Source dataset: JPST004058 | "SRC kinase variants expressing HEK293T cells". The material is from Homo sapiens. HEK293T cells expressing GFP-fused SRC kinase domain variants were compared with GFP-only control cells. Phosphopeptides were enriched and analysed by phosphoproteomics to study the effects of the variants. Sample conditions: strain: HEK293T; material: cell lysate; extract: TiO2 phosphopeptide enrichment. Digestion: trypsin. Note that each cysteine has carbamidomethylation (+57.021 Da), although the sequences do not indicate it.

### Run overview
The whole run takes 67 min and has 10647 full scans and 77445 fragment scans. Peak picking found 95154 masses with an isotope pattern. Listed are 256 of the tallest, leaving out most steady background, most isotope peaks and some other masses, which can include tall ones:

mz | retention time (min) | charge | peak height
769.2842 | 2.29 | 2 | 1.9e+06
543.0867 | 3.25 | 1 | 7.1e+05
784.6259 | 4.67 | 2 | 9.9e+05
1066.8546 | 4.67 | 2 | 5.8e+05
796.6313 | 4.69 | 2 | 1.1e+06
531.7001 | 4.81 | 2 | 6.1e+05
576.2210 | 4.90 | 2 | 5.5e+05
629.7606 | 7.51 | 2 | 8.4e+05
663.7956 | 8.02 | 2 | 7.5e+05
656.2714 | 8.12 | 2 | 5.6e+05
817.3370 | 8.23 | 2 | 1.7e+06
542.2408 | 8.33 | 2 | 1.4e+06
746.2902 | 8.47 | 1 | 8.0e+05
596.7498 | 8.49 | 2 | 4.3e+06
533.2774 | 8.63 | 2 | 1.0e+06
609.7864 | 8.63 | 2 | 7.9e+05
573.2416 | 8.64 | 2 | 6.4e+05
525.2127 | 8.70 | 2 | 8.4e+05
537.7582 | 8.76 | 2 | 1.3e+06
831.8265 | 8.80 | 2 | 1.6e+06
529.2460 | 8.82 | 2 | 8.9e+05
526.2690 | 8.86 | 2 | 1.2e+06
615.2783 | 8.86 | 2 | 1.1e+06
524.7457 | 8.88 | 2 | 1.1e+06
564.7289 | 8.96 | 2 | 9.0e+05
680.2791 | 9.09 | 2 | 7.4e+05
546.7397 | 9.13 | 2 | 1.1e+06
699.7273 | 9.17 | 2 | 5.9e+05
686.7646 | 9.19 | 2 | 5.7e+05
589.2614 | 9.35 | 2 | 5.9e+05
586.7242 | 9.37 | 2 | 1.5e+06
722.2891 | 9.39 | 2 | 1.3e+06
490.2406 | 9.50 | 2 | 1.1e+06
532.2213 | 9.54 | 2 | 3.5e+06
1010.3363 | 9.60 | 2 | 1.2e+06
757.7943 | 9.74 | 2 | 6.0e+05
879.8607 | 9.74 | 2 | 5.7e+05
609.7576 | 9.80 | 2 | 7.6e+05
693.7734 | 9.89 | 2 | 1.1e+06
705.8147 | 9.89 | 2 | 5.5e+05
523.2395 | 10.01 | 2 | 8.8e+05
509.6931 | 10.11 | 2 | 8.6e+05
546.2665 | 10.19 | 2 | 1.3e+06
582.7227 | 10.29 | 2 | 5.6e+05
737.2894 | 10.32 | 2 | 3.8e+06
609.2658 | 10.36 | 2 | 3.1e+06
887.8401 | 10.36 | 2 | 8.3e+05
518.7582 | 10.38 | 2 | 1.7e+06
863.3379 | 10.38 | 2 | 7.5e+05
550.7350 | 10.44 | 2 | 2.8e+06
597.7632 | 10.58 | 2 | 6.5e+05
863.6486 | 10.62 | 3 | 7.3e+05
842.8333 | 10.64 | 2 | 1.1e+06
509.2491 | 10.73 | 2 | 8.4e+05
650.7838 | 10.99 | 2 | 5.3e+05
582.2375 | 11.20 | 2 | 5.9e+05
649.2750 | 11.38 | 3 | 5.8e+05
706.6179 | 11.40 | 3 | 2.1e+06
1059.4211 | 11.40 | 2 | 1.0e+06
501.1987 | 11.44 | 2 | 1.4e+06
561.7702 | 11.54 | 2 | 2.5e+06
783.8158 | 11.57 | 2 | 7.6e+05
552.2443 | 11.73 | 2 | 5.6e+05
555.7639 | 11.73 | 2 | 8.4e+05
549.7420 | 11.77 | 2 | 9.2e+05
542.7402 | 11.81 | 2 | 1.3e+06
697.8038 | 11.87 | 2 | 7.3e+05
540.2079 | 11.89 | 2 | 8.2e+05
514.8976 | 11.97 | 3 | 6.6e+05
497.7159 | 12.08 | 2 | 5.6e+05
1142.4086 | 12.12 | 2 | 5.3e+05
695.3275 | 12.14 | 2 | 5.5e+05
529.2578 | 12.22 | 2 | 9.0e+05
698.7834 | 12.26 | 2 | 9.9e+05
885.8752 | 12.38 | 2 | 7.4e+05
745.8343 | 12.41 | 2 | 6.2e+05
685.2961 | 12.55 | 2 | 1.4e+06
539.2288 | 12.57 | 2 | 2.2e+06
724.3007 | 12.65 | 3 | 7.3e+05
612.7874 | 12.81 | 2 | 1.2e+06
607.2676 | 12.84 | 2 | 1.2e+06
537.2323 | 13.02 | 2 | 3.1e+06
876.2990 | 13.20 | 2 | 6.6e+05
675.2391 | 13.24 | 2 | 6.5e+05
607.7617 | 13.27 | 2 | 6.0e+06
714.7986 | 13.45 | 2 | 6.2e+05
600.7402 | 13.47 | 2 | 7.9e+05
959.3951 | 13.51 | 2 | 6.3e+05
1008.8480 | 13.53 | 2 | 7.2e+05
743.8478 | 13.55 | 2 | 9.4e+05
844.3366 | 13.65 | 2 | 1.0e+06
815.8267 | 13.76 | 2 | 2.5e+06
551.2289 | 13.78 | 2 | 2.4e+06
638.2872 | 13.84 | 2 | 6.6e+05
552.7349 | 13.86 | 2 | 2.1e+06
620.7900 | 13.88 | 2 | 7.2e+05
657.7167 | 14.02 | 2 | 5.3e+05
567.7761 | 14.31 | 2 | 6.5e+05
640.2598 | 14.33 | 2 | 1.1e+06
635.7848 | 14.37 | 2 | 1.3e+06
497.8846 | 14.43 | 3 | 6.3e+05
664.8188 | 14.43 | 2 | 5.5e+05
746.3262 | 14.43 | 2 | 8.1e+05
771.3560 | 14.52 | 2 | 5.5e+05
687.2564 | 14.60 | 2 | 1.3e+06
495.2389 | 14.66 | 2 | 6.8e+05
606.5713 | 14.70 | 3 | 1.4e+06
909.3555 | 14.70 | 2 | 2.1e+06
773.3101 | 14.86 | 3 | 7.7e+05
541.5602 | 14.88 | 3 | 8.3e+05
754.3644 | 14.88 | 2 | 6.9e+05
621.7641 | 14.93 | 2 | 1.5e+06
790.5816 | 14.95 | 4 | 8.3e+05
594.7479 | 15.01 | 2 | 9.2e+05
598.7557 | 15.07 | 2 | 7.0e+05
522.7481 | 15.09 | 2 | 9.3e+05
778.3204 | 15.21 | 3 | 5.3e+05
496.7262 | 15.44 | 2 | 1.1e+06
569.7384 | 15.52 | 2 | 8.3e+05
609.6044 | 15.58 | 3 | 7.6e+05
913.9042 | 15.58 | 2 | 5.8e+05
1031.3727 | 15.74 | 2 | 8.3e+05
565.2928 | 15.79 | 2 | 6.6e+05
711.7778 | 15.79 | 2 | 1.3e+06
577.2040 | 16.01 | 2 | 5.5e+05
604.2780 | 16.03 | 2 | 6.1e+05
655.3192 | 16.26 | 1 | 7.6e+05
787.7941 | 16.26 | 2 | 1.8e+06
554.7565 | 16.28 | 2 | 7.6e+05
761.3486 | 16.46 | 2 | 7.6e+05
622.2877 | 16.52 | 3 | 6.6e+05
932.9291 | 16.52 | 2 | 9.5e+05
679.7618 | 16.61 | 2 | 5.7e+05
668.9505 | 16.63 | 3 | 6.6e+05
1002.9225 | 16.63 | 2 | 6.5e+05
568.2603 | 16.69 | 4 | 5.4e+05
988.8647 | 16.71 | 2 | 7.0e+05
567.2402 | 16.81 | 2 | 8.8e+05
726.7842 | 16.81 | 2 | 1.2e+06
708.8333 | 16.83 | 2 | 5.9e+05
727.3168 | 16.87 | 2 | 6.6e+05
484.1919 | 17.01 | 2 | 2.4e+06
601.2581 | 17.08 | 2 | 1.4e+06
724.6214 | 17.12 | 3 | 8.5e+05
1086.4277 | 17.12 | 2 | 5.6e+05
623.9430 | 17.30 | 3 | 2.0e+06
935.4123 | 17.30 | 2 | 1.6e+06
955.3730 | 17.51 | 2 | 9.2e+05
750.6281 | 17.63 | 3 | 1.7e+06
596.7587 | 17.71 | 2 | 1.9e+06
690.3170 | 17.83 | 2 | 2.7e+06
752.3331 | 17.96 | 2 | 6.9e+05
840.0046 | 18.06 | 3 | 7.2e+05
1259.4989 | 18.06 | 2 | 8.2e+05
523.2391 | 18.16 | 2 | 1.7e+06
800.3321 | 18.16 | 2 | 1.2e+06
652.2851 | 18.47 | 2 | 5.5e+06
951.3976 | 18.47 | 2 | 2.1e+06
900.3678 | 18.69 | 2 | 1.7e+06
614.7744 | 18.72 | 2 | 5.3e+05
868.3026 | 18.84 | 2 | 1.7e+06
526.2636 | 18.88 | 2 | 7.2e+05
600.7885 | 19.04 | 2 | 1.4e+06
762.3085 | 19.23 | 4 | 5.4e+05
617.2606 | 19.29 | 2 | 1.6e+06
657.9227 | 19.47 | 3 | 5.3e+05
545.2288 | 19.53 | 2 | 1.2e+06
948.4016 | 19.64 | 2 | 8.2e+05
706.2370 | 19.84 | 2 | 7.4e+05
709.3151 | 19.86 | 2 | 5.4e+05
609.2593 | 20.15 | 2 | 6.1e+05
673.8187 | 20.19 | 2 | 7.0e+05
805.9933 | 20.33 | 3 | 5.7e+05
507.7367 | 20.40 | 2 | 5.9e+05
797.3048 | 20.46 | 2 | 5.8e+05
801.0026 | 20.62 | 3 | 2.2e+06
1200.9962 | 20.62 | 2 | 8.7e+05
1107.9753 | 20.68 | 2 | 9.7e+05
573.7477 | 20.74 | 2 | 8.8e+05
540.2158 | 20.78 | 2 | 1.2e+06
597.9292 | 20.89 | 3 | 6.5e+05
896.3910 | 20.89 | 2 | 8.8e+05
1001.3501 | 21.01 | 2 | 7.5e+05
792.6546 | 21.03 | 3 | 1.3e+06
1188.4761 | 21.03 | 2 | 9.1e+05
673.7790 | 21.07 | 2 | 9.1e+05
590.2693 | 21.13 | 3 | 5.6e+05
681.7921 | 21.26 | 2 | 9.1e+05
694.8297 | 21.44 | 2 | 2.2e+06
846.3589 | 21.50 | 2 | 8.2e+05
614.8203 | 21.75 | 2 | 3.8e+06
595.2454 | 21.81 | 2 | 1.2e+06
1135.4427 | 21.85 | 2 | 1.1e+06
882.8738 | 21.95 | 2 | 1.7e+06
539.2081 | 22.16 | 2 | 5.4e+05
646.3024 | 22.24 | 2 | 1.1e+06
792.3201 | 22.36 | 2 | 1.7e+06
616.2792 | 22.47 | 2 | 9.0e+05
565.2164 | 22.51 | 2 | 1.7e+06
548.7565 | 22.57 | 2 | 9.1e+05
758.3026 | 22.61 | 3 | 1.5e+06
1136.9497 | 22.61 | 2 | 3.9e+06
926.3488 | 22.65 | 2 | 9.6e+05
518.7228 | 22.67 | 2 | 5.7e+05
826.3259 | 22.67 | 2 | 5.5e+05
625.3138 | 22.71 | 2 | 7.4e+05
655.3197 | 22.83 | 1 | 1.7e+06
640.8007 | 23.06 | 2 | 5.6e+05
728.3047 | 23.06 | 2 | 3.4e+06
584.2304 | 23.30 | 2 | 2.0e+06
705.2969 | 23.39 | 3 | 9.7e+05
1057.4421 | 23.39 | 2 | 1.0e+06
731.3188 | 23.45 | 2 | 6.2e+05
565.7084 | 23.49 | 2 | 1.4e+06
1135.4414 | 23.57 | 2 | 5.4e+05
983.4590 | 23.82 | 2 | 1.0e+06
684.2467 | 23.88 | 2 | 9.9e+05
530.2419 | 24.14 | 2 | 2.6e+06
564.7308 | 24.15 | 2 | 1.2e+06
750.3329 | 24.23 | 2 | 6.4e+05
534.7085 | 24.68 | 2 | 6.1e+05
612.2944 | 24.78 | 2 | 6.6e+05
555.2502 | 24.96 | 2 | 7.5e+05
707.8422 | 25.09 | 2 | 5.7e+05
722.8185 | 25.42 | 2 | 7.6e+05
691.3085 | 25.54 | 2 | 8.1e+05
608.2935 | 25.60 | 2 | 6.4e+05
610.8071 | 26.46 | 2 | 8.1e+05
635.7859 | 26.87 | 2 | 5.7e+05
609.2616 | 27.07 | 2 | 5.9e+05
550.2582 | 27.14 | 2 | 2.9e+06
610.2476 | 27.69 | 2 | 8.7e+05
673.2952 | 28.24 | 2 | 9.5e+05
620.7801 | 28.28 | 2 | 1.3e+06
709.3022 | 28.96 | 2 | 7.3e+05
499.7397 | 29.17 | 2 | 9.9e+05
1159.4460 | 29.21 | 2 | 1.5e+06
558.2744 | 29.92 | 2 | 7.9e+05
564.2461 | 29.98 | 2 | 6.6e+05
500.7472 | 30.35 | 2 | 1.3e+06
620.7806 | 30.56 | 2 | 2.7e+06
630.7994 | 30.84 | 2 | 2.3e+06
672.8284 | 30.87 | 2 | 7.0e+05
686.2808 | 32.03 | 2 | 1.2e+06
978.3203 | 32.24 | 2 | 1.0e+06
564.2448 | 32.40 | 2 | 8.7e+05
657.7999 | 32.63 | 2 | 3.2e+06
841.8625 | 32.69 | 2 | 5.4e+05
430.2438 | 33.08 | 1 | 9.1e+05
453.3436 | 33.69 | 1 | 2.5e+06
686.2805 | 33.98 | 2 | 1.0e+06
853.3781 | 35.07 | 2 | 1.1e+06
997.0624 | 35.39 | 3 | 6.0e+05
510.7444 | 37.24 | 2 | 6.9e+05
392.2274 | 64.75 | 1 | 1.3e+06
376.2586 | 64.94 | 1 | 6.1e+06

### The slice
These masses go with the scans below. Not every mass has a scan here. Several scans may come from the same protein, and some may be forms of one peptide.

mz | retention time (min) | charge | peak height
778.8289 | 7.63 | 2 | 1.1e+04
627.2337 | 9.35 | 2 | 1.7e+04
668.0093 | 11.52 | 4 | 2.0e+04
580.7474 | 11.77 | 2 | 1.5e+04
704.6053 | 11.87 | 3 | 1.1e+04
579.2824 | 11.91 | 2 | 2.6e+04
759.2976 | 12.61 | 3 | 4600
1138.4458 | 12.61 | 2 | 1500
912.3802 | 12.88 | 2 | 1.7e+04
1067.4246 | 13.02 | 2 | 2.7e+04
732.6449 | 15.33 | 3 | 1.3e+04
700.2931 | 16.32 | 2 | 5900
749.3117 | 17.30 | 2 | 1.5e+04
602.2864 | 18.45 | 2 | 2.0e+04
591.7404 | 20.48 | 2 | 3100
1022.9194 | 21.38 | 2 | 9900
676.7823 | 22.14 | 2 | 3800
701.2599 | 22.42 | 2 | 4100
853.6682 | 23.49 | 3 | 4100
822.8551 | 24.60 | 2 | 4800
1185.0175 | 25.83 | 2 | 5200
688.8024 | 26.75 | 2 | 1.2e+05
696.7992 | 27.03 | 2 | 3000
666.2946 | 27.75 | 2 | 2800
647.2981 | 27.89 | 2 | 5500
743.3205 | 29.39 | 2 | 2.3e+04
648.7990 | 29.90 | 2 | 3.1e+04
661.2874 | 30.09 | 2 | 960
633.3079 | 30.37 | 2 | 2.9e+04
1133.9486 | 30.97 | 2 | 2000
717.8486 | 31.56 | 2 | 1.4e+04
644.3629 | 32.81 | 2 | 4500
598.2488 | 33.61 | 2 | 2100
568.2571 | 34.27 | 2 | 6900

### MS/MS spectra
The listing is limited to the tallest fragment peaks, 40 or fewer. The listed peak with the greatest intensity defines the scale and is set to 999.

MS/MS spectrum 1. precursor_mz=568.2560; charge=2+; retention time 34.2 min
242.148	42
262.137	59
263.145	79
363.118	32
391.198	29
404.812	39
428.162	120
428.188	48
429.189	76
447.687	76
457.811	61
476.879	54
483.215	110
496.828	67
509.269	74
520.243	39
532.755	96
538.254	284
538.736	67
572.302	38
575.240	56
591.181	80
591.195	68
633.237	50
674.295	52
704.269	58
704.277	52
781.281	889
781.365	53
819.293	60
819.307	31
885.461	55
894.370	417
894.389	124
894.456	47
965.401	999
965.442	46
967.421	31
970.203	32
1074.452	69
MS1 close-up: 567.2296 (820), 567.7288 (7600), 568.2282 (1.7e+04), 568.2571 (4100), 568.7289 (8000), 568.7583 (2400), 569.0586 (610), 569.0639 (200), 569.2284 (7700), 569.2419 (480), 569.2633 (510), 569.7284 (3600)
Sequences that fit:
#1 AVALY[Phospho]FEDK	firm, 99%
Peaks accounted for:
965.40 y7
781.28 y5
894.37 y6
538.25 y4
428.16 int(ALY[Phospho])
447.69 y6++
262.14 y2
242.15 b3
520.24 y4-H2O

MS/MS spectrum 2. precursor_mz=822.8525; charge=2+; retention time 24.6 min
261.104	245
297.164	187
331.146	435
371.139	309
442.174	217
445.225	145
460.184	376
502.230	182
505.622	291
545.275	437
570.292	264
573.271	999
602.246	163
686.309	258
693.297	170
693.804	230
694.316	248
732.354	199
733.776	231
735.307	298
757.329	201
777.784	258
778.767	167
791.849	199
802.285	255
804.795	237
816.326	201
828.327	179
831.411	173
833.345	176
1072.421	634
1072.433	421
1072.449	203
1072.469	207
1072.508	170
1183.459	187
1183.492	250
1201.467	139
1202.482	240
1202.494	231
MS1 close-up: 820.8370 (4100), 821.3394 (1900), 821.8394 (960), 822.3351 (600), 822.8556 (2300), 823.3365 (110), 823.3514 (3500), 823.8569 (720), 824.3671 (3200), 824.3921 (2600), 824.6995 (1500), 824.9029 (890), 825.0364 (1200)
Sequences that fit:
#1 MQALEPY[Phospho]PANESSK	good, 90%
Peaks accounted for:
573.27 b5
545.28 a5
331.15 b3
1072.43 y9
693.80 y12++ M+1
757.33 y13++
732.35 y7
1183.46 y10-H2O
693.30 y12++
1201.47 y10

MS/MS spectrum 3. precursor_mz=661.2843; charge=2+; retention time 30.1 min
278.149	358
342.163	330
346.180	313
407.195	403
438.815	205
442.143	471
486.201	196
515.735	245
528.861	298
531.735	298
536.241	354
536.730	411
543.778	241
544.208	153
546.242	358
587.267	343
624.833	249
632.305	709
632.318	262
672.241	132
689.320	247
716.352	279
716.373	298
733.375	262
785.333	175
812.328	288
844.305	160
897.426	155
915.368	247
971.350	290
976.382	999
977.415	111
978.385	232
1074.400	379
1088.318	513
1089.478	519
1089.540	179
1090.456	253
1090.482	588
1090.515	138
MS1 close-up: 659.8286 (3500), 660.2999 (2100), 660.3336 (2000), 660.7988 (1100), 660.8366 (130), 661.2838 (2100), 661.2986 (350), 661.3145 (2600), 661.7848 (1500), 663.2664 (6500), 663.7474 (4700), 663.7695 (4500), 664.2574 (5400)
Sequences that fit:
#1 TMLY[Phospho]TPQEMK	fair, 75%
#2 TMLYT[Phospho]PQEMK	speculative, 20%
The site of the modification is ambiguous.
Peaks accounted for (top candidate):
976.38 y7
632.31 y5
1090.48 y8 M+1
1089.48 y8
536.73 y8-NH3++
407.20 y3
278.15 y2
346.18 b3
915.37 b7
486.20 int(PQEM)
672.24 b5-H2O

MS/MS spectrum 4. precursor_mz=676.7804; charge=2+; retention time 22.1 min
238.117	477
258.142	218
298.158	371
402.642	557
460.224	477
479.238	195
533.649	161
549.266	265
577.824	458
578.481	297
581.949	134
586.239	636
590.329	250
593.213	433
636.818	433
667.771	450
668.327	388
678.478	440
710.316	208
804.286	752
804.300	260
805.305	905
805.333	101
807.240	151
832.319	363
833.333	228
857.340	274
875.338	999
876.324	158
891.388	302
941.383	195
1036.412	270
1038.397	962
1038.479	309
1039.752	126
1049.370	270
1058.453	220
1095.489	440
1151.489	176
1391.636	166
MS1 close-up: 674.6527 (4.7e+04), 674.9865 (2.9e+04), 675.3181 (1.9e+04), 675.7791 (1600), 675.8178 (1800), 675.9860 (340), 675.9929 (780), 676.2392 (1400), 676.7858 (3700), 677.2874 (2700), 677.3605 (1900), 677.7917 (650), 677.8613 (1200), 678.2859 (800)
Sequences that fit:
#1 NSLYAPDY[Phospho]SSR	good, 90%
Peaks accounted for:
875.34 y7
1038.40 y8
804.29 y6
460.22 b4-H2O
667.77 p-H2O++
549.27 b5
1151.49 y9

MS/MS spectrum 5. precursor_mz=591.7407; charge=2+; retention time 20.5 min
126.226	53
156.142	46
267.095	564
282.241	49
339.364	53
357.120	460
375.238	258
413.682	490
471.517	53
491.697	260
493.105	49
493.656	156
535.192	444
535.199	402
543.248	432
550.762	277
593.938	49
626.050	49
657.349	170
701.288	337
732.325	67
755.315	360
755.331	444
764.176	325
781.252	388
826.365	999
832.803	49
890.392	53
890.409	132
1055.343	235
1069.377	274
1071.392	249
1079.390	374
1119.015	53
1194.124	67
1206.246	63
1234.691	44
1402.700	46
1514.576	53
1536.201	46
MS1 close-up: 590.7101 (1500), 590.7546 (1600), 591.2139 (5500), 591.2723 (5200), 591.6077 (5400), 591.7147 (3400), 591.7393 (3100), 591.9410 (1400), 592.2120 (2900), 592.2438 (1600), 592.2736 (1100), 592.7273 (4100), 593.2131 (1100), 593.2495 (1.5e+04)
Sequences that fit:
#1 LY[Phospho]AY[Phospho]HLSR	good, 95%
Peaks accounted for:
826.37 y6
413.68 y6++
357.12 b2
755.33 y5
535.20 y7++
1069.38 y7
375.24 y3

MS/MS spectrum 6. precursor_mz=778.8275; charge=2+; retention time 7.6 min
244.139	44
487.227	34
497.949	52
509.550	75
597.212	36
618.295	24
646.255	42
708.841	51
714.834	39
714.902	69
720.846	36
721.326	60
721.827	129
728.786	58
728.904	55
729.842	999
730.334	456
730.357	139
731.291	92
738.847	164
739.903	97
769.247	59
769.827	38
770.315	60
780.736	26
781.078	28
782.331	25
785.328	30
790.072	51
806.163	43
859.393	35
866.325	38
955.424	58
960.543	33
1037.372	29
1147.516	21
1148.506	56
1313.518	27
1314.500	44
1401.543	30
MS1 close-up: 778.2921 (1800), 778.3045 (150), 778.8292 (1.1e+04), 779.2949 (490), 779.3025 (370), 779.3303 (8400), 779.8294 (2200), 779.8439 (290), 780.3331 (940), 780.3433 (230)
Sequences that fit:
#1 RSSGENVENNS[Phospho]QR	tentative, 45%
#2 RSS[Phospho]GENVENNSQR	speculative, 35%
#3 other	speculative, 20%
The site of the modification is ambiguous.
Peaks accounted for (top candidate):
729.84 p-H3PO4++
730.36 b7
770.32 p-NH3++
955.42 b9-H2O
244.14 b2
769.83 p-H2O++
859.39 b8
487.23 b9++
1313.52 y11

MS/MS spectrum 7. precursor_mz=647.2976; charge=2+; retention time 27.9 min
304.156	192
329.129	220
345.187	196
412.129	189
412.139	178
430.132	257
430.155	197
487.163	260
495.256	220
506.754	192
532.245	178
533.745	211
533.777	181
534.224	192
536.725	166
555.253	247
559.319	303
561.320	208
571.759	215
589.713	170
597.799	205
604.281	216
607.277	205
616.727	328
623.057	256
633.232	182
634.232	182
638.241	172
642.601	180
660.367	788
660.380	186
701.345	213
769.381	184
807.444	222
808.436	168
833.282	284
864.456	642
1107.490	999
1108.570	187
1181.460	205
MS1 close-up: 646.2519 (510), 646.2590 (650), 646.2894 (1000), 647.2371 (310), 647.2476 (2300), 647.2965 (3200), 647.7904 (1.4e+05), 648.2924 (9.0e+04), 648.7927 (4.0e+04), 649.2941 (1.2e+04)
Sequences that fit:
#1 SVY[Phospho]GFTGAQVGK	good, 85%
#2 other	speculative, 15%
Peaks accounted for:
1107.49 y10
660.37 y7
864.46 y9
559.32 y6
487.16 b4
430.13 b3
807.44 y8
412.13 b3-H2O
634.23 b5

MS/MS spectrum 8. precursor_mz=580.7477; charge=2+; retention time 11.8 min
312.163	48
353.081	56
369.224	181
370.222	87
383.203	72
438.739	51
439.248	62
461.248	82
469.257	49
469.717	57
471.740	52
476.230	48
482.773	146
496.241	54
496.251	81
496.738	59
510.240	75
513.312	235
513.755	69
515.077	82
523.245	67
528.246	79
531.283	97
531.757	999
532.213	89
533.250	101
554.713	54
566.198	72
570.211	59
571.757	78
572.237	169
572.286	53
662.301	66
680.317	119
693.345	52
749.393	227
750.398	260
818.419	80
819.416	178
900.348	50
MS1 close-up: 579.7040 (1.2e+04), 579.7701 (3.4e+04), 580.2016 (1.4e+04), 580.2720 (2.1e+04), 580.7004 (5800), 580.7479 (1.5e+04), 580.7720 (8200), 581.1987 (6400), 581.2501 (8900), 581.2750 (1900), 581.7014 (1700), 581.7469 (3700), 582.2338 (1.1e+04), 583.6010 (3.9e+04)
Sequences that fit:
#1 ANS[Phospho]KS[Phospho]PLQR	firm, 99%
Peaks accounted for:
531.76 p-H3PO4++
513.31 y4
572.24 p-NH3++
680.32 y5
383.20 b4-H3PO4
662.30 y5-H2O
496.74 y8-H3PO4++ M+1
353.08 b3
496.24 y8-H3PO4++

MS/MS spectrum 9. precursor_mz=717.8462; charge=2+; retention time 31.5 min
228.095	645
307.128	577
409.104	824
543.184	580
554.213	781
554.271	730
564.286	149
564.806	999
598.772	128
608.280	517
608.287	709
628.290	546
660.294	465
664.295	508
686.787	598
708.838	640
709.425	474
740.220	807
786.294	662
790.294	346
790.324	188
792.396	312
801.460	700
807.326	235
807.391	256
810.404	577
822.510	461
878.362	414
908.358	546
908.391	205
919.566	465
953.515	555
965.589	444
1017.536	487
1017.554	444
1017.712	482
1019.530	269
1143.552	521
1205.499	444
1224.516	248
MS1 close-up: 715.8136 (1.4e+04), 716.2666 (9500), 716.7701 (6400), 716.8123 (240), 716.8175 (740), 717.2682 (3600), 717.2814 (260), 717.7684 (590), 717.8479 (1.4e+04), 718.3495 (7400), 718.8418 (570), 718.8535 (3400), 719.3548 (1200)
Sequences that fit:
#1 SSDQPLT[Phospho]VPVSPK	tentative, 55%
#2 SSDQPLTVPVS[Phospho]PK	speculative, 30%
The site of the modification is ambiguous.
Peaks accounted for (top candidate):
708.84 p-H2O++
810.40 b8-H3PO4
628.29 b6
1017.54 y9
709.43 y7-H3PO4
919.57 y9-H3PO4
822.51 y8-H3PO4
807.39 y7
908.39 b8
564.29 y10-H2O++

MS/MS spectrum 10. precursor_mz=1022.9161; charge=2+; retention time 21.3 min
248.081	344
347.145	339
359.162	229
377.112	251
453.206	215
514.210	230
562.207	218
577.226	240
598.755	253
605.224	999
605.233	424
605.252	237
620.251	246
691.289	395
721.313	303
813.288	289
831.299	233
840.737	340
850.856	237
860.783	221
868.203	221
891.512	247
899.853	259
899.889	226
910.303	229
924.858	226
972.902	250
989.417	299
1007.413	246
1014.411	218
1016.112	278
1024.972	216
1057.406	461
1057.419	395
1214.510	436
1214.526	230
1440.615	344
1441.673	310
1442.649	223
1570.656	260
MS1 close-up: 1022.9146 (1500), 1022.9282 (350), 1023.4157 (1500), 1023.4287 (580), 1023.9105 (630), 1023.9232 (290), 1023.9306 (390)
Sequences that fit:
#1 SCVEEPEPEPEAAEGDGDK	good, 90%
Peaks accounted for:
605.22 b5
1214.51 y12
691.29 y7
1057.42 b9
1440.62 y14
598.76 y12-H2O++
620.25 y6
577.23 a5
1014.41 p-NH3++

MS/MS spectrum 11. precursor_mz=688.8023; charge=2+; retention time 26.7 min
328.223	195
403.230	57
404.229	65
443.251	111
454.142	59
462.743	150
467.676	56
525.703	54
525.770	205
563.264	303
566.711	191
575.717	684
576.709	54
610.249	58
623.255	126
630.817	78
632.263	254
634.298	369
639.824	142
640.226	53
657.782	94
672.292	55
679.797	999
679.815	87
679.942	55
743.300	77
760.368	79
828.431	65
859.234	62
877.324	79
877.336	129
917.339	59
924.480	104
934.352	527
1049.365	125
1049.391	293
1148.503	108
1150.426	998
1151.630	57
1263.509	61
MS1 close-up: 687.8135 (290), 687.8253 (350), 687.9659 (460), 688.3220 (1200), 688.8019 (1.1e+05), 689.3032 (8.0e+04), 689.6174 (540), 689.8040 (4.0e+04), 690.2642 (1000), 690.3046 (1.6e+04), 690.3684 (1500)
Sequences that fit:
#1 LLTDGY[Phospho]ACEVR	firm, 99%
Peaks accounted for:
679.80 p-H2O++
1150.43 y9
575.72 y9++
934.35 y7
634.30 y5
563.26 y4
632.26 y10++
328.22 b3
566.71 y9-H2O++
623.26 y10-H2O++
443.25 b4
877.32 y6
743.30 b6
1263.51 y10
403.23 y3
467.68 y7++

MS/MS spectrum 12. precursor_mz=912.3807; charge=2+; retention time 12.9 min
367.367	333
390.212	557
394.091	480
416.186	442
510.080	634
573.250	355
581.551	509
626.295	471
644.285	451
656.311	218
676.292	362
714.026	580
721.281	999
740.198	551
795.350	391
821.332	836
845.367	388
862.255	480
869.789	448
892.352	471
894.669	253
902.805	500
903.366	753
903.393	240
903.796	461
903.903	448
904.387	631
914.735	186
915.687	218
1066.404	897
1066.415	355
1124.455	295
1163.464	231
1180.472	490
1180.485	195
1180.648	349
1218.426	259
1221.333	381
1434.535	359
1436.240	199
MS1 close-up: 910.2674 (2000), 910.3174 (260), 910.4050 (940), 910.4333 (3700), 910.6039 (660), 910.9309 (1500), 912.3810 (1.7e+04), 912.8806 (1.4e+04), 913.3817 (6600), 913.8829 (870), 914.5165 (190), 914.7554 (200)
Sequences that fit:
#1 SPETGTAGGSSTASY[Phospho]SAGR	tentative, 40%
#2 SPETGTAGGSSTAS[Phospho]YSAGR	speculative, 35%
#3 SPETGTAGGSST[Phospho]ASYSAGR	speculative, 10%
#4 other	speculative, 15%
The site of the modification is ambiguous.
Peaks accounted for (top candidate):
903.37 p-H2O++
390.21 y4
892.35 y8
644.29 b7
845.37 b10
1434.54 b15
573.25 b6
1066.42 y10

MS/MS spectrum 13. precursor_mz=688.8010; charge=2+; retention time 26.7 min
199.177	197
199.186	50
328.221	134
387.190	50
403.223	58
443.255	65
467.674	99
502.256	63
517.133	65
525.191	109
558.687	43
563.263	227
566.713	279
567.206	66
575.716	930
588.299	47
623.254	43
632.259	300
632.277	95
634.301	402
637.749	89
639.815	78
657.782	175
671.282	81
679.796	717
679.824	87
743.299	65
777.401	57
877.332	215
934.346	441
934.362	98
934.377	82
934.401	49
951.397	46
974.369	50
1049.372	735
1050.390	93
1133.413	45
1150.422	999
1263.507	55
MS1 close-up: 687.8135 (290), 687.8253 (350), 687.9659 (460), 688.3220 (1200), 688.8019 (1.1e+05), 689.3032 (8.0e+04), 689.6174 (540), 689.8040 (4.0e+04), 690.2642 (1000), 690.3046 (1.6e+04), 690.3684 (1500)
Same precursor as scan 11 and at about the same time. Recurring here: scan 11's y5, y6, y7, y7++, y9, y9++, y10 and y10++.
Sequences that fit:
#1 LLTDGY[Phospho]ACEVR	firm, 99%
Peaks accounted for:
1150.42 y9
575.72 y9++
1049.37 y8
679.80 p-H2O++
934.35 y7
634.30 y5
632.26 y10++
566.71 y9-H2O++
563.26 y4
877.33 y6
199.18 a2
328.22 b3
525.19 y8++
467.67 y7++
639.82 p-H3PO4++
567.21 y9-NH3++
517.13 int(TDGY[Phospho])
443.26 b4
743.30 b6
403.22 y3
1263.51 y10
387.19 int(LTDG)
974.37 b8
1133.41 y9-NH3
623.25 y10-H2O++

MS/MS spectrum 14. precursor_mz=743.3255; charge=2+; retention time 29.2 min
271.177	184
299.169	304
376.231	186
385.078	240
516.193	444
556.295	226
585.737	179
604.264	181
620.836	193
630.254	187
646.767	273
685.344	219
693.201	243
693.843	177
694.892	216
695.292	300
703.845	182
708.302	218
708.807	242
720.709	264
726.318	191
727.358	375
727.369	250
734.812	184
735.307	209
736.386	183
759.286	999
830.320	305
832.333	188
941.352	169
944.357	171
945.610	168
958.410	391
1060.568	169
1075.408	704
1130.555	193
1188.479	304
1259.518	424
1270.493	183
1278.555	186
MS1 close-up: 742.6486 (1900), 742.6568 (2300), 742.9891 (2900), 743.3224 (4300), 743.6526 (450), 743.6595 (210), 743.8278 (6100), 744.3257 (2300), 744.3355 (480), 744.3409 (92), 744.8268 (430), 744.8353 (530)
Sequences that fit:
#1 NLALDEAGQRS[Phospho]TM	fair, 65%
#2 NLALDEAGQRST[Phospho]M	speculative, 25%
The site of the modification is ambiguous.
Peaks accounted for (top candidate):
759.29 y6
727.36 b7
830.32 y7
299.17 b3
735.31 p-NH3++ M+1
271.18 a3
734.81 p-NH3++
585.74 y10-NH3++
941.35 y8-H2O

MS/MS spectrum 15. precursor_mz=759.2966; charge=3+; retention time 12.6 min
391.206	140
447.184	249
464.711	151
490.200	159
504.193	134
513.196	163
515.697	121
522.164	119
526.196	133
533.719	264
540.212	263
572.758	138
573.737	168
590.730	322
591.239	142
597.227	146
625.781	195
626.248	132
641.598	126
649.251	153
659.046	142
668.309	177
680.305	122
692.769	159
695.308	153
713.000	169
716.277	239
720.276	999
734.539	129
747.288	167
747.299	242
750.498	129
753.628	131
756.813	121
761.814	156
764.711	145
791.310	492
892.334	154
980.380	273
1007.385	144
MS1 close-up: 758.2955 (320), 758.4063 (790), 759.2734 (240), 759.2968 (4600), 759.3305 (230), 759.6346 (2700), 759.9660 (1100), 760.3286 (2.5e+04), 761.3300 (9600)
Sequences that fit:
#1 EDKS[Phospho]PETGTAGGSSTASY[Phospho]SAGR	good, 85%
#2 other	speculative, 15%
Peaks accounted for:
720.28 y6
791.31 y7
590.73 y12++
533.72 y10++
747.30 y16-NH3++
513.20 b9++
490.20 y9++
692.77 b14++
649.25 b13++
597.23 b12-NH3++
1007.39 b9-H2O
504.19 b9-H2O++
626.25 y13++
753.63 p-NH3+++
522.16 b4-H2O

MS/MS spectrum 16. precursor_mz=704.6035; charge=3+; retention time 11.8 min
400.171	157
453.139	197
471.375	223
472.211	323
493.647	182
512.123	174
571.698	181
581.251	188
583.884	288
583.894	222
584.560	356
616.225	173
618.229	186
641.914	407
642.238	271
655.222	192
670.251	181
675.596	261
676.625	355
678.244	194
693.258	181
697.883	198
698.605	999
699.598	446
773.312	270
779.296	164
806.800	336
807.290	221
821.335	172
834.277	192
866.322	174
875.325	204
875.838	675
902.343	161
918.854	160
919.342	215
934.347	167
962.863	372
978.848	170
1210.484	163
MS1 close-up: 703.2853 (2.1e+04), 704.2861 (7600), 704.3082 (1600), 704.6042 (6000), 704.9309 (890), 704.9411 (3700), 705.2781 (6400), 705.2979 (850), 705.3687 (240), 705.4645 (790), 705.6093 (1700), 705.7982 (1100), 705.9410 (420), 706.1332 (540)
Sequences that fit:
#1 STSSHGTDEMESSSY[Phospho]RDR	fair, 70%
#2 STSSHGTDEMES[Phospho]SSYRDR	speculative, 5%
#3 STSSHGTDEMESSS[Phospho]YRDR	speculative, 5%
#4 STSSHGTDEMESS[Phospho]SYRDR	speculative, 5%
The site of the modification is ambiguous.
Peaks accounted for (top candidate):
698.61 p-H2O+++
641.91 y16+++
806.80 y13++
773.31 b8
675.60 y17+++
875.33 y14++
670.25 y10++
866.32 y14-H2O++
616.23 b12-H2O++
902.34 b9
918.85 y15++

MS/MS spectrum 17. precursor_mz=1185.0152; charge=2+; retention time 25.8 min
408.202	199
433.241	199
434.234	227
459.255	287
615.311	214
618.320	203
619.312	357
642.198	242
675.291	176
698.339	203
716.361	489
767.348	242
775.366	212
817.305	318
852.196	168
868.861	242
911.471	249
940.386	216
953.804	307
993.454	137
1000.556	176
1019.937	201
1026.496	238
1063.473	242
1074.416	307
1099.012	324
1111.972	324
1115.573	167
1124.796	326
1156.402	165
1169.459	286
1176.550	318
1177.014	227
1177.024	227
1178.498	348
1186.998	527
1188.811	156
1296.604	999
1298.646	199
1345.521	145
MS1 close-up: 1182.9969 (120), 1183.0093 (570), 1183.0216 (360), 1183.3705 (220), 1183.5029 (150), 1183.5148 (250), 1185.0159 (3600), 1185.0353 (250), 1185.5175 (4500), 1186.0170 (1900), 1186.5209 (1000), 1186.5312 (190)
Sequences that fit:
#1 SSAQLQTNY[Phospho]PSSDNSLYTNAK	speculative, 25%
#2 SSAQLQT[Phospho]NYPSSDNSLYTNAK	speculative, 15%
#3 S[Phospho]SAQLQTNYPSSDNSLYTNAK	speculative, 5%
#4 other	tentative, 55%
The site of the modification is ambiguous.
Peaks accounted for (top candidate):
1296.60 y12
716.36 b7
868.86 y15-H2O++
615.31 b6
698.34 b7-H2O
433.24 y4

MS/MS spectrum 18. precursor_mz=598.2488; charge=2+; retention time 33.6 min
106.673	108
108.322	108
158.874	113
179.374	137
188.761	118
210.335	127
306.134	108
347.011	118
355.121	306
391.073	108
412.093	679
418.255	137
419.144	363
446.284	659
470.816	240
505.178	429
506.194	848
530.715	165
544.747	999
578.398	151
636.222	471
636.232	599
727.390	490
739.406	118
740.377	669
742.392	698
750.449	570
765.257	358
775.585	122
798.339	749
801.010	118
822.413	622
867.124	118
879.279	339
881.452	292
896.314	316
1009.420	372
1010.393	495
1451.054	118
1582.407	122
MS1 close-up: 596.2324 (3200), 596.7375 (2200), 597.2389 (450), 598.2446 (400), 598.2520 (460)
Sequences that fit:
#1 SVLMEMSY[Phospho]R	good, 90%
Peaks accounted for:
636.22 y4
505.18 y3
765.26 y5
879.28 y6-NH3
896.31 y6

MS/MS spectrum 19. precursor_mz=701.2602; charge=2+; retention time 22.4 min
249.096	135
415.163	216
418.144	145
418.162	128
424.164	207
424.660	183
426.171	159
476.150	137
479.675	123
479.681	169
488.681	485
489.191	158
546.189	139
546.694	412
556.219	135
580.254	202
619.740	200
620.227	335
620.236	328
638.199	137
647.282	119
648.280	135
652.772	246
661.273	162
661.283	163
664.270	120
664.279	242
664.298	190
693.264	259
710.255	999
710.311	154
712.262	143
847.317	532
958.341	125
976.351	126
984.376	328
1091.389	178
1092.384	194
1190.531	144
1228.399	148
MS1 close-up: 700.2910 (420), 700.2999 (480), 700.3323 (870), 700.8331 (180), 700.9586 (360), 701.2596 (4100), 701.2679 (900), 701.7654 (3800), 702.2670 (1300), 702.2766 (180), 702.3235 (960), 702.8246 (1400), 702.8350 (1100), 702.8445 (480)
Sequences that fit:
#1 YFDEHYEY[Phospho]R	good, 95%
#2 YFDEHY[Phospho]EYR	speculative, 5%
The site of the modification is ambiguous.
Peaks accounted for (top candidate):
710.26 y4
847.32 y5
488.68 y6++
984.38 b7
424.16 y5++
619.74 y8++
1092.38 y7 M+1
1091.39 y7
426.17 b3
418.14 y2
546.19 y7++
976.35 y6
958.34 y6-H2O
479.68 y6-H2O++

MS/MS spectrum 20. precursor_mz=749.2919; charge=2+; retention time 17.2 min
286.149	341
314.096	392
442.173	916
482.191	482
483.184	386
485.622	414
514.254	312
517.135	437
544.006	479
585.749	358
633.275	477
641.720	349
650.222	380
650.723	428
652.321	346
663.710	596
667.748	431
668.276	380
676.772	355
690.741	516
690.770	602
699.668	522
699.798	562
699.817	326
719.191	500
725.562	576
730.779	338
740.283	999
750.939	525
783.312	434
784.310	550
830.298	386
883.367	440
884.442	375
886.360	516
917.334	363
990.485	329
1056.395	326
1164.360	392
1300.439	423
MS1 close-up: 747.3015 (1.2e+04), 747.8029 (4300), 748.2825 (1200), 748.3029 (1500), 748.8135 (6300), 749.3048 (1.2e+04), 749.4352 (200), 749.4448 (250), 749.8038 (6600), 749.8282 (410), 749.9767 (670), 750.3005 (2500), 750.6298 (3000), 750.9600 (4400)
Sequences that fit:
#1 VVY[Phospho]GDTDSVM[Oxidation]CR	firm, 99%
Peaks accounted for:
740.28 p-H2O++
442.17 b3
690.74 y11-H2O++
482.19 y3
517.14 int(Y[Phospho]GDT)
783.31 y6
650.72 y10++ M+1
830.30 b7
650.22 y10++
668.28 y5
917.33 b8
641.72 y10-NH3++
1056.40 y9

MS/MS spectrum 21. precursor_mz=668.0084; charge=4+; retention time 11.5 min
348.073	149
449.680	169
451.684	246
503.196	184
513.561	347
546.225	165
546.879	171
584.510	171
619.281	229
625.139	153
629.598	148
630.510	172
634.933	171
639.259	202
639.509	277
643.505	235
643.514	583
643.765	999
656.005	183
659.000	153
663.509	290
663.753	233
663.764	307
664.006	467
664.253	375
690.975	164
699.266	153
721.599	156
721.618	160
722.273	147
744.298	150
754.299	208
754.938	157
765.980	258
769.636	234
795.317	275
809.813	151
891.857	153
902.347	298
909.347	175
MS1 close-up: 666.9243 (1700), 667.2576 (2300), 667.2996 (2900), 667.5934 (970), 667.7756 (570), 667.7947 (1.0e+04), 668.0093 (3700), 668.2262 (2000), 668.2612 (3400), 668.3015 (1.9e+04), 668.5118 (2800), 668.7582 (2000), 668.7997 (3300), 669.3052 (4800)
Sequences that fit:
#1 STSSHGTDEMESSSY[Phospho]RDRS[Phospho]PHR	speculative, 15%
#2 STSSHGTDEMES[Phospho]SSYRDRS[Phospho]PHR	speculative, 10%
#3 STSSHGTDEMESSS[Phospho]YRDRS[Phospho]PHR	speculative, 5%
#4 STSSHGTDEMESS[Phospho]SYRDRS[Phospho]PHR	speculative, 5%
#5 other	fair, 65%
The site of the modification is ambiguous.
Peaks accounted for (top candidate):
643.77 p-H3PO4++++ M+1
643.51 p-H3PO4++++
664.01 p-NH3++++ M+1
664.25 p-NH3++++ M+2
663.76 p-H2O++++ M+1
902.35 b9
663.51 p-H2O++++
451.68 b9++
769.64 y18+++
663.75 p-NH3++++
754.30 y11++
503.20 y11+++
809.81 y12-H2O++

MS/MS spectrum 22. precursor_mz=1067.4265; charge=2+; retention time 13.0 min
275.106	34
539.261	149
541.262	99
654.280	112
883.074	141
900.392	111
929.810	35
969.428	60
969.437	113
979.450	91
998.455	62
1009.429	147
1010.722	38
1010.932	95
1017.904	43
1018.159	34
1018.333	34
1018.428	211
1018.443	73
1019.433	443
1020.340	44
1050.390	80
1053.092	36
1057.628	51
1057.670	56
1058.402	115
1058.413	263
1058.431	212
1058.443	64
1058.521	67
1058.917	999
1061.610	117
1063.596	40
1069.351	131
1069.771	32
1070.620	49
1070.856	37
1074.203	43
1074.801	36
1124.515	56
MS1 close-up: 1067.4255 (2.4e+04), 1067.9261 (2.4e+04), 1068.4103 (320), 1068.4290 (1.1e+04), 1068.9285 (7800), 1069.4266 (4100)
Sequences that fit:
#1 ESEEGNPVRGS[Phospho]EEDS[Phospho]PKK	tentative, 40%
#2 ES[Phospho]EEGNPVRGSEEDS[Phospho]PKK	speculative, 15%
#3 other	tentative, 45%
The site of the modification is ambiguous.
Peaks accounted for (top candidate):
1058.92 p-NH3++
1058.41 p-H2O++
1018.43 p-H3PO4++
539.26 y4
654.28 y5
998.46 b9
1124.52 b11-H3PO4

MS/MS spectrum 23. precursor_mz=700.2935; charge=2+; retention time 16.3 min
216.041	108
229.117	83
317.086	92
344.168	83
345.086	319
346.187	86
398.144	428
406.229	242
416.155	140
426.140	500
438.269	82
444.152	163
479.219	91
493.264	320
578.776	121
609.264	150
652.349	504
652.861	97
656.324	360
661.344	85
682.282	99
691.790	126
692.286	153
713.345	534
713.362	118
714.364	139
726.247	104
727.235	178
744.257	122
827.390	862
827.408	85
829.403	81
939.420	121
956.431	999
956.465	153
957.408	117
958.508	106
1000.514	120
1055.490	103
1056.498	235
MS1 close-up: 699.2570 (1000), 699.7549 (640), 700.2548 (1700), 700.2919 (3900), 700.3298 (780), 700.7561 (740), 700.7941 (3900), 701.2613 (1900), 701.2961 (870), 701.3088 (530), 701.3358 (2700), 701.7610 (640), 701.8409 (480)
Sequences that fit:
#1 Y[Phospho]TVENGYSTSAK	firm, 99%
Peaks accounted for:
956.43 y9
827.39 y8
713.35 y7
426.14 b3-H2O
656.32 y6
493.26 y5
345.09 b2
406.23 y4
727.24 b6-NH3
444.15 b3
416.16 a3
744.26 b6
578.78 y11++
216.04 a1
726.25 b6-H2O
1055.49 y10
317.09 a2
229.12 int(VE)

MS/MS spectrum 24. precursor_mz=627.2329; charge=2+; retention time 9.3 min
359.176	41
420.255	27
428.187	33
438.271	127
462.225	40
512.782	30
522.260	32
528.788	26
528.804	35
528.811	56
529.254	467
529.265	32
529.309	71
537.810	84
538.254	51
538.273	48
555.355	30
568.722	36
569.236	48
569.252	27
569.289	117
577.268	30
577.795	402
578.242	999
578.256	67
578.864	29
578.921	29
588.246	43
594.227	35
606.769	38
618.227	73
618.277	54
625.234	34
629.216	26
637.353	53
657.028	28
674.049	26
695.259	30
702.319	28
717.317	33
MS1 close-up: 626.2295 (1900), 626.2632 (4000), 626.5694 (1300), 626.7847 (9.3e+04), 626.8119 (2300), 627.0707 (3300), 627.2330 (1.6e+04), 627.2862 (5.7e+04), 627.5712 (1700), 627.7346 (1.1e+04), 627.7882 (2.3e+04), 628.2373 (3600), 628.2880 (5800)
Sequences that fit:
#1 RS[Phospho]DSVS[Phospho]ASER	tentative, 40%
#2 RSDS[Phospho]VS[Phospho]ASER	speculative, 25%
#3 RS[Phospho]DSVSAS[Phospho]ER	speculative, 15%
#4 RSDS[Phospho]VSAS[Phospho]ER	speculative, 10%
The site of the modification is ambiguous.
Peaks accounted for (top candidate):
578.24 p-H3PO4++
618.23 p-H2O++
359.18 y7-H3PO4++
462.23 y4
625.23 b5
428.19 b4-H3PO4

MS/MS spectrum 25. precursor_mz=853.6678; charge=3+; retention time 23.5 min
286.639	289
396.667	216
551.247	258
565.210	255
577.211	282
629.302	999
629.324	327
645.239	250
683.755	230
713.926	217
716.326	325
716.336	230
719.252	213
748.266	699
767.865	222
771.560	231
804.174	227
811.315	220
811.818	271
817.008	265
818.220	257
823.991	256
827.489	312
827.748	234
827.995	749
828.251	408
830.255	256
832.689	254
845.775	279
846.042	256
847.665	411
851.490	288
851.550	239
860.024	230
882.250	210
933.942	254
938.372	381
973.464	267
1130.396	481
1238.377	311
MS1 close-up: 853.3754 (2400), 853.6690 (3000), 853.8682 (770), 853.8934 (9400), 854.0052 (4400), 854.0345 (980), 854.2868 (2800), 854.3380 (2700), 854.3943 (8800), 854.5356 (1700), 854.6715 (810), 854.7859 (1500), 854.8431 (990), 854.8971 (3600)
Sequences that fit:
#1 [Gln->pyro-Glu]-QDHPSSM[Oxidation]GVY[Phospho]GQESGGFSGPGENR	fair, 80%
#2 [Gln->pyro-Glu]-QDHPSSM[Oxidation]GVYGQES[Phospho]GGFSGPGENR	speculative, 5%
The site of the modification is ambiguous.
Peaks accounted for (top candidate):
629.30 y6
748.27 b13++
847.67 p-H2O+++
938.37 b9
286.64 y5++
811.82 y15++ M+1
683.76 b12++
716.34 y7
811.32 y15++

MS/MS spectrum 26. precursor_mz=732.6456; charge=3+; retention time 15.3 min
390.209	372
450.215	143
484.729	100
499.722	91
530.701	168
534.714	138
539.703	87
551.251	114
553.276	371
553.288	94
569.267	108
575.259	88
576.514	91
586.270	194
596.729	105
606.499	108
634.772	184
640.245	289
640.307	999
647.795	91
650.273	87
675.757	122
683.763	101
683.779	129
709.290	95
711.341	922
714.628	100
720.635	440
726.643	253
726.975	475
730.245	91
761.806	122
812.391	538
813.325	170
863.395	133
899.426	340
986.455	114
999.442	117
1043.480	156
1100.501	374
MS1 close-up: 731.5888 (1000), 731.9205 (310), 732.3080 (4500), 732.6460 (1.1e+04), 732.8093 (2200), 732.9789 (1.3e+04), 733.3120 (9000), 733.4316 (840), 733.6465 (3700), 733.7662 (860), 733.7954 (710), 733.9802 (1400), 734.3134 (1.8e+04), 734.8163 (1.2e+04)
Against scan 15, this peptide measures about 79.95 Da lighter. Moved by the same mass, divided by the ion's charge: that scan's y7 to 711.34, y9++ to 450.22, y13++ to 586.27.
Sequences that fit:
#1 EDKS[Phospho]PETGTAGGSSTASYSAGR	good, 90%
#2 EDKSPET[Phospho]GTAGGSSTASYSAGR	speculative, 5%
The site of the modification is ambiguous.
Peaks accounted for (top candidate):
640.31 y6
711.34 y7
812.39 y8
726.98 p-NH3+++
1100.50 y12
390.21 y4
553.28 y5
899.43 y9
640.25 b13-H2O++
726.64 p-H2O+++
586.27 y13++
813.33 b17-H2O++
1043.48 y11
450.22 y9++
863.40 y19-H3PO4++
986.46 y10
596.73 b12-H2O++
683.76 b14-H2O++
484.73 y10-H2O++
499.72 b10-H3PO4++
539.70 b10-H2O++

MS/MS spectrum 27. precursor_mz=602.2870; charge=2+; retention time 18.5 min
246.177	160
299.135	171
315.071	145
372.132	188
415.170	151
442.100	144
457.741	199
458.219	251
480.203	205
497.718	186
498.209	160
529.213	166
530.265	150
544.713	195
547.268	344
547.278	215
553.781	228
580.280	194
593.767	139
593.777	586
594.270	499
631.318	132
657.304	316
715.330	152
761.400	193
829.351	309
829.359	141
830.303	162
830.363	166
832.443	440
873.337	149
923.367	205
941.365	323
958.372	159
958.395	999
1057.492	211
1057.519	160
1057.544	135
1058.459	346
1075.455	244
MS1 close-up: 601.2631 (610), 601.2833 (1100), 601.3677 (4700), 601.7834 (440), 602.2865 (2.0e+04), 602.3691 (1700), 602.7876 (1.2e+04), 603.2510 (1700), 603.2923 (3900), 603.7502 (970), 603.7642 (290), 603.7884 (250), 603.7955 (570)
Sequences that fit:
#1 KY[Phospho]ALTGDEVK	firm, 99%
Peaks accounted for:
958.40 b8
593.78 p-NH3++
832.44 y8
1058.46 y9-NH3
547.27 y5
941.37 b8-NH3
657.30 b5
829.35 b7
1075.46 y9
761.40 y7
372.13 b2
246.18 y2
415.17 a3

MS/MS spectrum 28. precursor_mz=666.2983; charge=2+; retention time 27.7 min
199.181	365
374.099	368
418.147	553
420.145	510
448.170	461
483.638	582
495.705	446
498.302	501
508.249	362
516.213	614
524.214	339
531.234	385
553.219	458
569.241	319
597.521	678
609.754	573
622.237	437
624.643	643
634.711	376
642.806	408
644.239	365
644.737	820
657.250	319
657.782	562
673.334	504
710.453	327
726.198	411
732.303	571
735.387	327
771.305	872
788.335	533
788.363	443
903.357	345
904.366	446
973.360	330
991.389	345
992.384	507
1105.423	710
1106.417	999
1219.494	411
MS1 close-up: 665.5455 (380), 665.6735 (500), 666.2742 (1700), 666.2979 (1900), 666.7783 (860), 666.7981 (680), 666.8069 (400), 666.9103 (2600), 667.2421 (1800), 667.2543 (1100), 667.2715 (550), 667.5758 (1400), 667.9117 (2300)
Sequences that fit:
#1 LLDSDQELY[Phospho]R	firm, 99%
Peaks accounted for:
771.31 y5-NH3
1105.42 y8
609.75 y9++
657.78 p-NH3++
418.15 y2
788.34 y5
553.22 y8++
495.71 y7++
531.23 y3
199.18 a2
903.36 y6
973.36 y7-NH3

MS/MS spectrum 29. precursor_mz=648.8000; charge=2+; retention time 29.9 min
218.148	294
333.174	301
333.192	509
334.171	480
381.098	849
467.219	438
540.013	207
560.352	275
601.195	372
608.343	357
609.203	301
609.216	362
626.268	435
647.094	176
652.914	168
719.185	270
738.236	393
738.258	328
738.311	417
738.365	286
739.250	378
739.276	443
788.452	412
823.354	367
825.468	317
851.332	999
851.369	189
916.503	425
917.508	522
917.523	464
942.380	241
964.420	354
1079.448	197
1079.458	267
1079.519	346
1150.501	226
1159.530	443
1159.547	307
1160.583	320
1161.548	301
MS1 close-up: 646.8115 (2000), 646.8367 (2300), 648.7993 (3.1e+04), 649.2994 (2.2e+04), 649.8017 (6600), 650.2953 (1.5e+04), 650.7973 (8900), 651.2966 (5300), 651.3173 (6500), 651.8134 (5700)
Sequences that fit:
#1 HY[Phospho]EVEILDAK	firm, 99%
Peaks accounted for:
851.33 b6
381.10 b2
1159.53 y9
916.50 y8
601.20 int(Y[Phospho]EVE)
964.42 b7
738.26 b5
333.17 y3
609.20 b4
218.15 y2
1150.50 b9
1079.45 b8

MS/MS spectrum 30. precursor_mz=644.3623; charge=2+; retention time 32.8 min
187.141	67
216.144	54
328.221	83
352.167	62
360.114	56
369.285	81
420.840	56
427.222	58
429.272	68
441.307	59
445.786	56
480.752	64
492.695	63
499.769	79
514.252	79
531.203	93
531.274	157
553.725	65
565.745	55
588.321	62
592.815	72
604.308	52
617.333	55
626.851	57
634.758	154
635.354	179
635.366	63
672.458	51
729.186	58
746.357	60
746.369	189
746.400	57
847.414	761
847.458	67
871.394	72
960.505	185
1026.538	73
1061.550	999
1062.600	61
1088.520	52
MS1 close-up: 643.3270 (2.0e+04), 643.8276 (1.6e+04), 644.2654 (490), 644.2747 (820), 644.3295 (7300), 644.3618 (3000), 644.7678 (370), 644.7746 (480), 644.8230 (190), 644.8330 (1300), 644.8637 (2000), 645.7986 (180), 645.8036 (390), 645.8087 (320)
Sequences that fit: unknown

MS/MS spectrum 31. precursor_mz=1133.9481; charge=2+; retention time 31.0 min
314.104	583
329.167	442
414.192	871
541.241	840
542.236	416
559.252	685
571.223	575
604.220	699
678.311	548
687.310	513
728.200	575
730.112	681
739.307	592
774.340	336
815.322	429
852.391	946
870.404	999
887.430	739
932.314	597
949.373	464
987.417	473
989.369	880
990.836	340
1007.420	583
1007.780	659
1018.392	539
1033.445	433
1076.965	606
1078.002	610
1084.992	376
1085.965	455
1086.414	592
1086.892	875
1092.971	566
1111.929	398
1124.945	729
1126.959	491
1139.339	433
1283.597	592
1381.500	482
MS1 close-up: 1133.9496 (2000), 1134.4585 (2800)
Sequences that fit:
#1 QPFADQSLYTADS[Phospho]ENEEDK	fair, 80%
#2 QPFADQSLYT[Phospho]ADSENEEDK	speculative, 5%
#3 other	speculative, 15%
The site of the modification is ambiguous.
Peaks accounted for (top candidate):
870.40 b8-NH3
541.24 b5-H2O
887.43 b8
1124.95 p-H2O++
559.25 b5
1018.39 y9-H3PO4
687.31 b6
1033.45 b9-NH3
774.34 b7

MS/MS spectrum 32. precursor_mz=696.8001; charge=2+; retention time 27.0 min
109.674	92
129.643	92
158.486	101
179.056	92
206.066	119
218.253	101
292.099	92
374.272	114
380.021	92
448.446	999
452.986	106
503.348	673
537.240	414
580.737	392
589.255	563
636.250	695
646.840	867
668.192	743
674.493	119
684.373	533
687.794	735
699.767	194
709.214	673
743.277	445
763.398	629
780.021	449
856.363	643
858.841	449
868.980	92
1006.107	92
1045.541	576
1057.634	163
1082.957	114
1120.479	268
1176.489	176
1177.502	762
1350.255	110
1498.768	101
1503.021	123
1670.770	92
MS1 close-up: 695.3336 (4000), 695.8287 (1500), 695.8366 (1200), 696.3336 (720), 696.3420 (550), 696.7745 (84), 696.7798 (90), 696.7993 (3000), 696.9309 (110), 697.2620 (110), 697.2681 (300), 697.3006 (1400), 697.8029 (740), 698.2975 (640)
Sequences that fit:
#1 SQGNY[Phospho]LLECTK	firm, 99%
Peaks accounted for:
1177.50 y9
687.79 p-H2O++
856.36 b7
763.40 y6
589.26 y9++
743.28 b6
537.24 y4
580.74 y9-NH3++
1120.48 y8

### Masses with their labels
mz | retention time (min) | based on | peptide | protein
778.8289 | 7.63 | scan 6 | RSSGENVENNS[Phospho]QR (site uncertain) | RLIM
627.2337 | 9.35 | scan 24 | RS[Phospho]DSVS[Phospho]ASER (site uncertain) | HTATSF1
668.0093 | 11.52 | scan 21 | STSSHGTDEMESSSY[Phospho]RDRS[Phospho]PHR (only a guess) | PHF6, if the peptide is right
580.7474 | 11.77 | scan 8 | ANS[Phospho]KS[Phospho]PLQR | CIBAR1
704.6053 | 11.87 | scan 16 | STSSHGTDEMESSSY[Phospho]RDR (site uncertain) | PHF6
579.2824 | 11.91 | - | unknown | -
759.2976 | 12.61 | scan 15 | EDKS[Phospho]PETGTAGGSSTASY[Phospho]SAGR | BOD1L1
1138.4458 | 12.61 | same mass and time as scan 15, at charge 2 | EDKS[Phospho]PETGTAGGSSTASY[Phospho]SAGR | BOD1L1
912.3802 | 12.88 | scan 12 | SPETGTAGGSSTASY[Phospho]SAGR (site uncertain) | BOD1L1
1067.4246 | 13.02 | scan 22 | ESEEGNPVRGS[Phospho]EEDS[Phospho]PKK (only a guess) | HTATSF1, if the peptide is right
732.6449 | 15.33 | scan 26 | EDKS[Phospho]PETGTAGGSSTASYSAGR (site uncertain) | BOD1L1
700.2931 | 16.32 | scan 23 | Y[Phospho]TVENGYSTSAK | POLD1
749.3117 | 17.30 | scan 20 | VVY[Phospho]GDTDSVM[Oxidation]CR | POLD1
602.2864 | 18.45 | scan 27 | KY[Phospho]ALTGDEVK | RPS4X (or a close relative)
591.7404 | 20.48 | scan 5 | LY[Phospho]AY[Phospho]HLSR | DPP3
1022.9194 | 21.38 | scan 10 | SCVEEPEPEPEAAEGDGDK | HDGF
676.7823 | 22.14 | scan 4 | NSLYAPDY[Phospho]SSR | CIBAR1
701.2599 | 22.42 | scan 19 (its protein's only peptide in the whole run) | YFDEHYEY[Phospho]R (site uncertain) | CKS2 (rests on one peptide)
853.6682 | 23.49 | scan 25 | [Gln->pyro-Glu]-QDHPSSM[Oxidation]GVY[Phospho]GQESGGFSGPGENR (site uncertain) | EWSR1
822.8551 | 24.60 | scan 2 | MQALEPY[Phospho]PANESSK | RNMT
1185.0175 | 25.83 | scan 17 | SSAQLQTNY[Phospho]PSSDNSLYTNAK (only a guess) | MAX (or a close relative), if the peptide is right
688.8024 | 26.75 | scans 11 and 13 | LLTDGY[Phospho]ACEVR | NKRF
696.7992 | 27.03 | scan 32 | SQGNY[Phospho]LLECTK | SYNE2
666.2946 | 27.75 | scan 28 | LLDSDQELY[Phospho]R | GRK2
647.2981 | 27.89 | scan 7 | SVY[Phospho]GFTGAQVGK | POLD1
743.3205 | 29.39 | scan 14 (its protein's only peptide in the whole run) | NLALDEAGQRS[Phospho]TM (site uncertain) | CYBRD1 (rests on one peptide)
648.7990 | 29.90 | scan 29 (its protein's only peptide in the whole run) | HY[Phospho]EVEILDAK | TECR (rests on one peptide)
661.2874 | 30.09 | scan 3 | TMLY[Phospho]TPQEMK (site uncertain) | RUVBL1
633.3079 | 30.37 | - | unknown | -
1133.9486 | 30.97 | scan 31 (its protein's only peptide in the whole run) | QPFADQSLYTADS[Phospho]ENEEDK (site uncertain) | KDM7A (rests on one peptide)
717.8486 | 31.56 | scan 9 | SSDQPLT[Phospho]VPVSPK (site uncertain) | TPX2
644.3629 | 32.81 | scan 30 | unknown | -
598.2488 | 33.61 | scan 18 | SVLMEMSY[Phospho]R | RFWD3
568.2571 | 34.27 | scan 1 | AVALY[Phospho]FEDK | TRIM33

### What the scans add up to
- Scans 4 and 8: 2 peptides of CBY1-interacting BAR domain-containing protein 1 (CIBAR1, A1XBS5). These scans cover residues 223-233 and 239-247 of its 289 residues.
- Scans 7, 20 and 23: 3 peptides of DNA polymerase delta catalytic subunit (POLD1, P28340). These scans cover residues 699-710 and 739-762 of its 1107 residues.
- Scans 12, 15 and 26: 2 peptides of Biorientation of chromosomes in cell division protein 1-like 1 (BOD1L1, Q8NFC6). These scans cover residues 2472-2493 of its 3051 residues.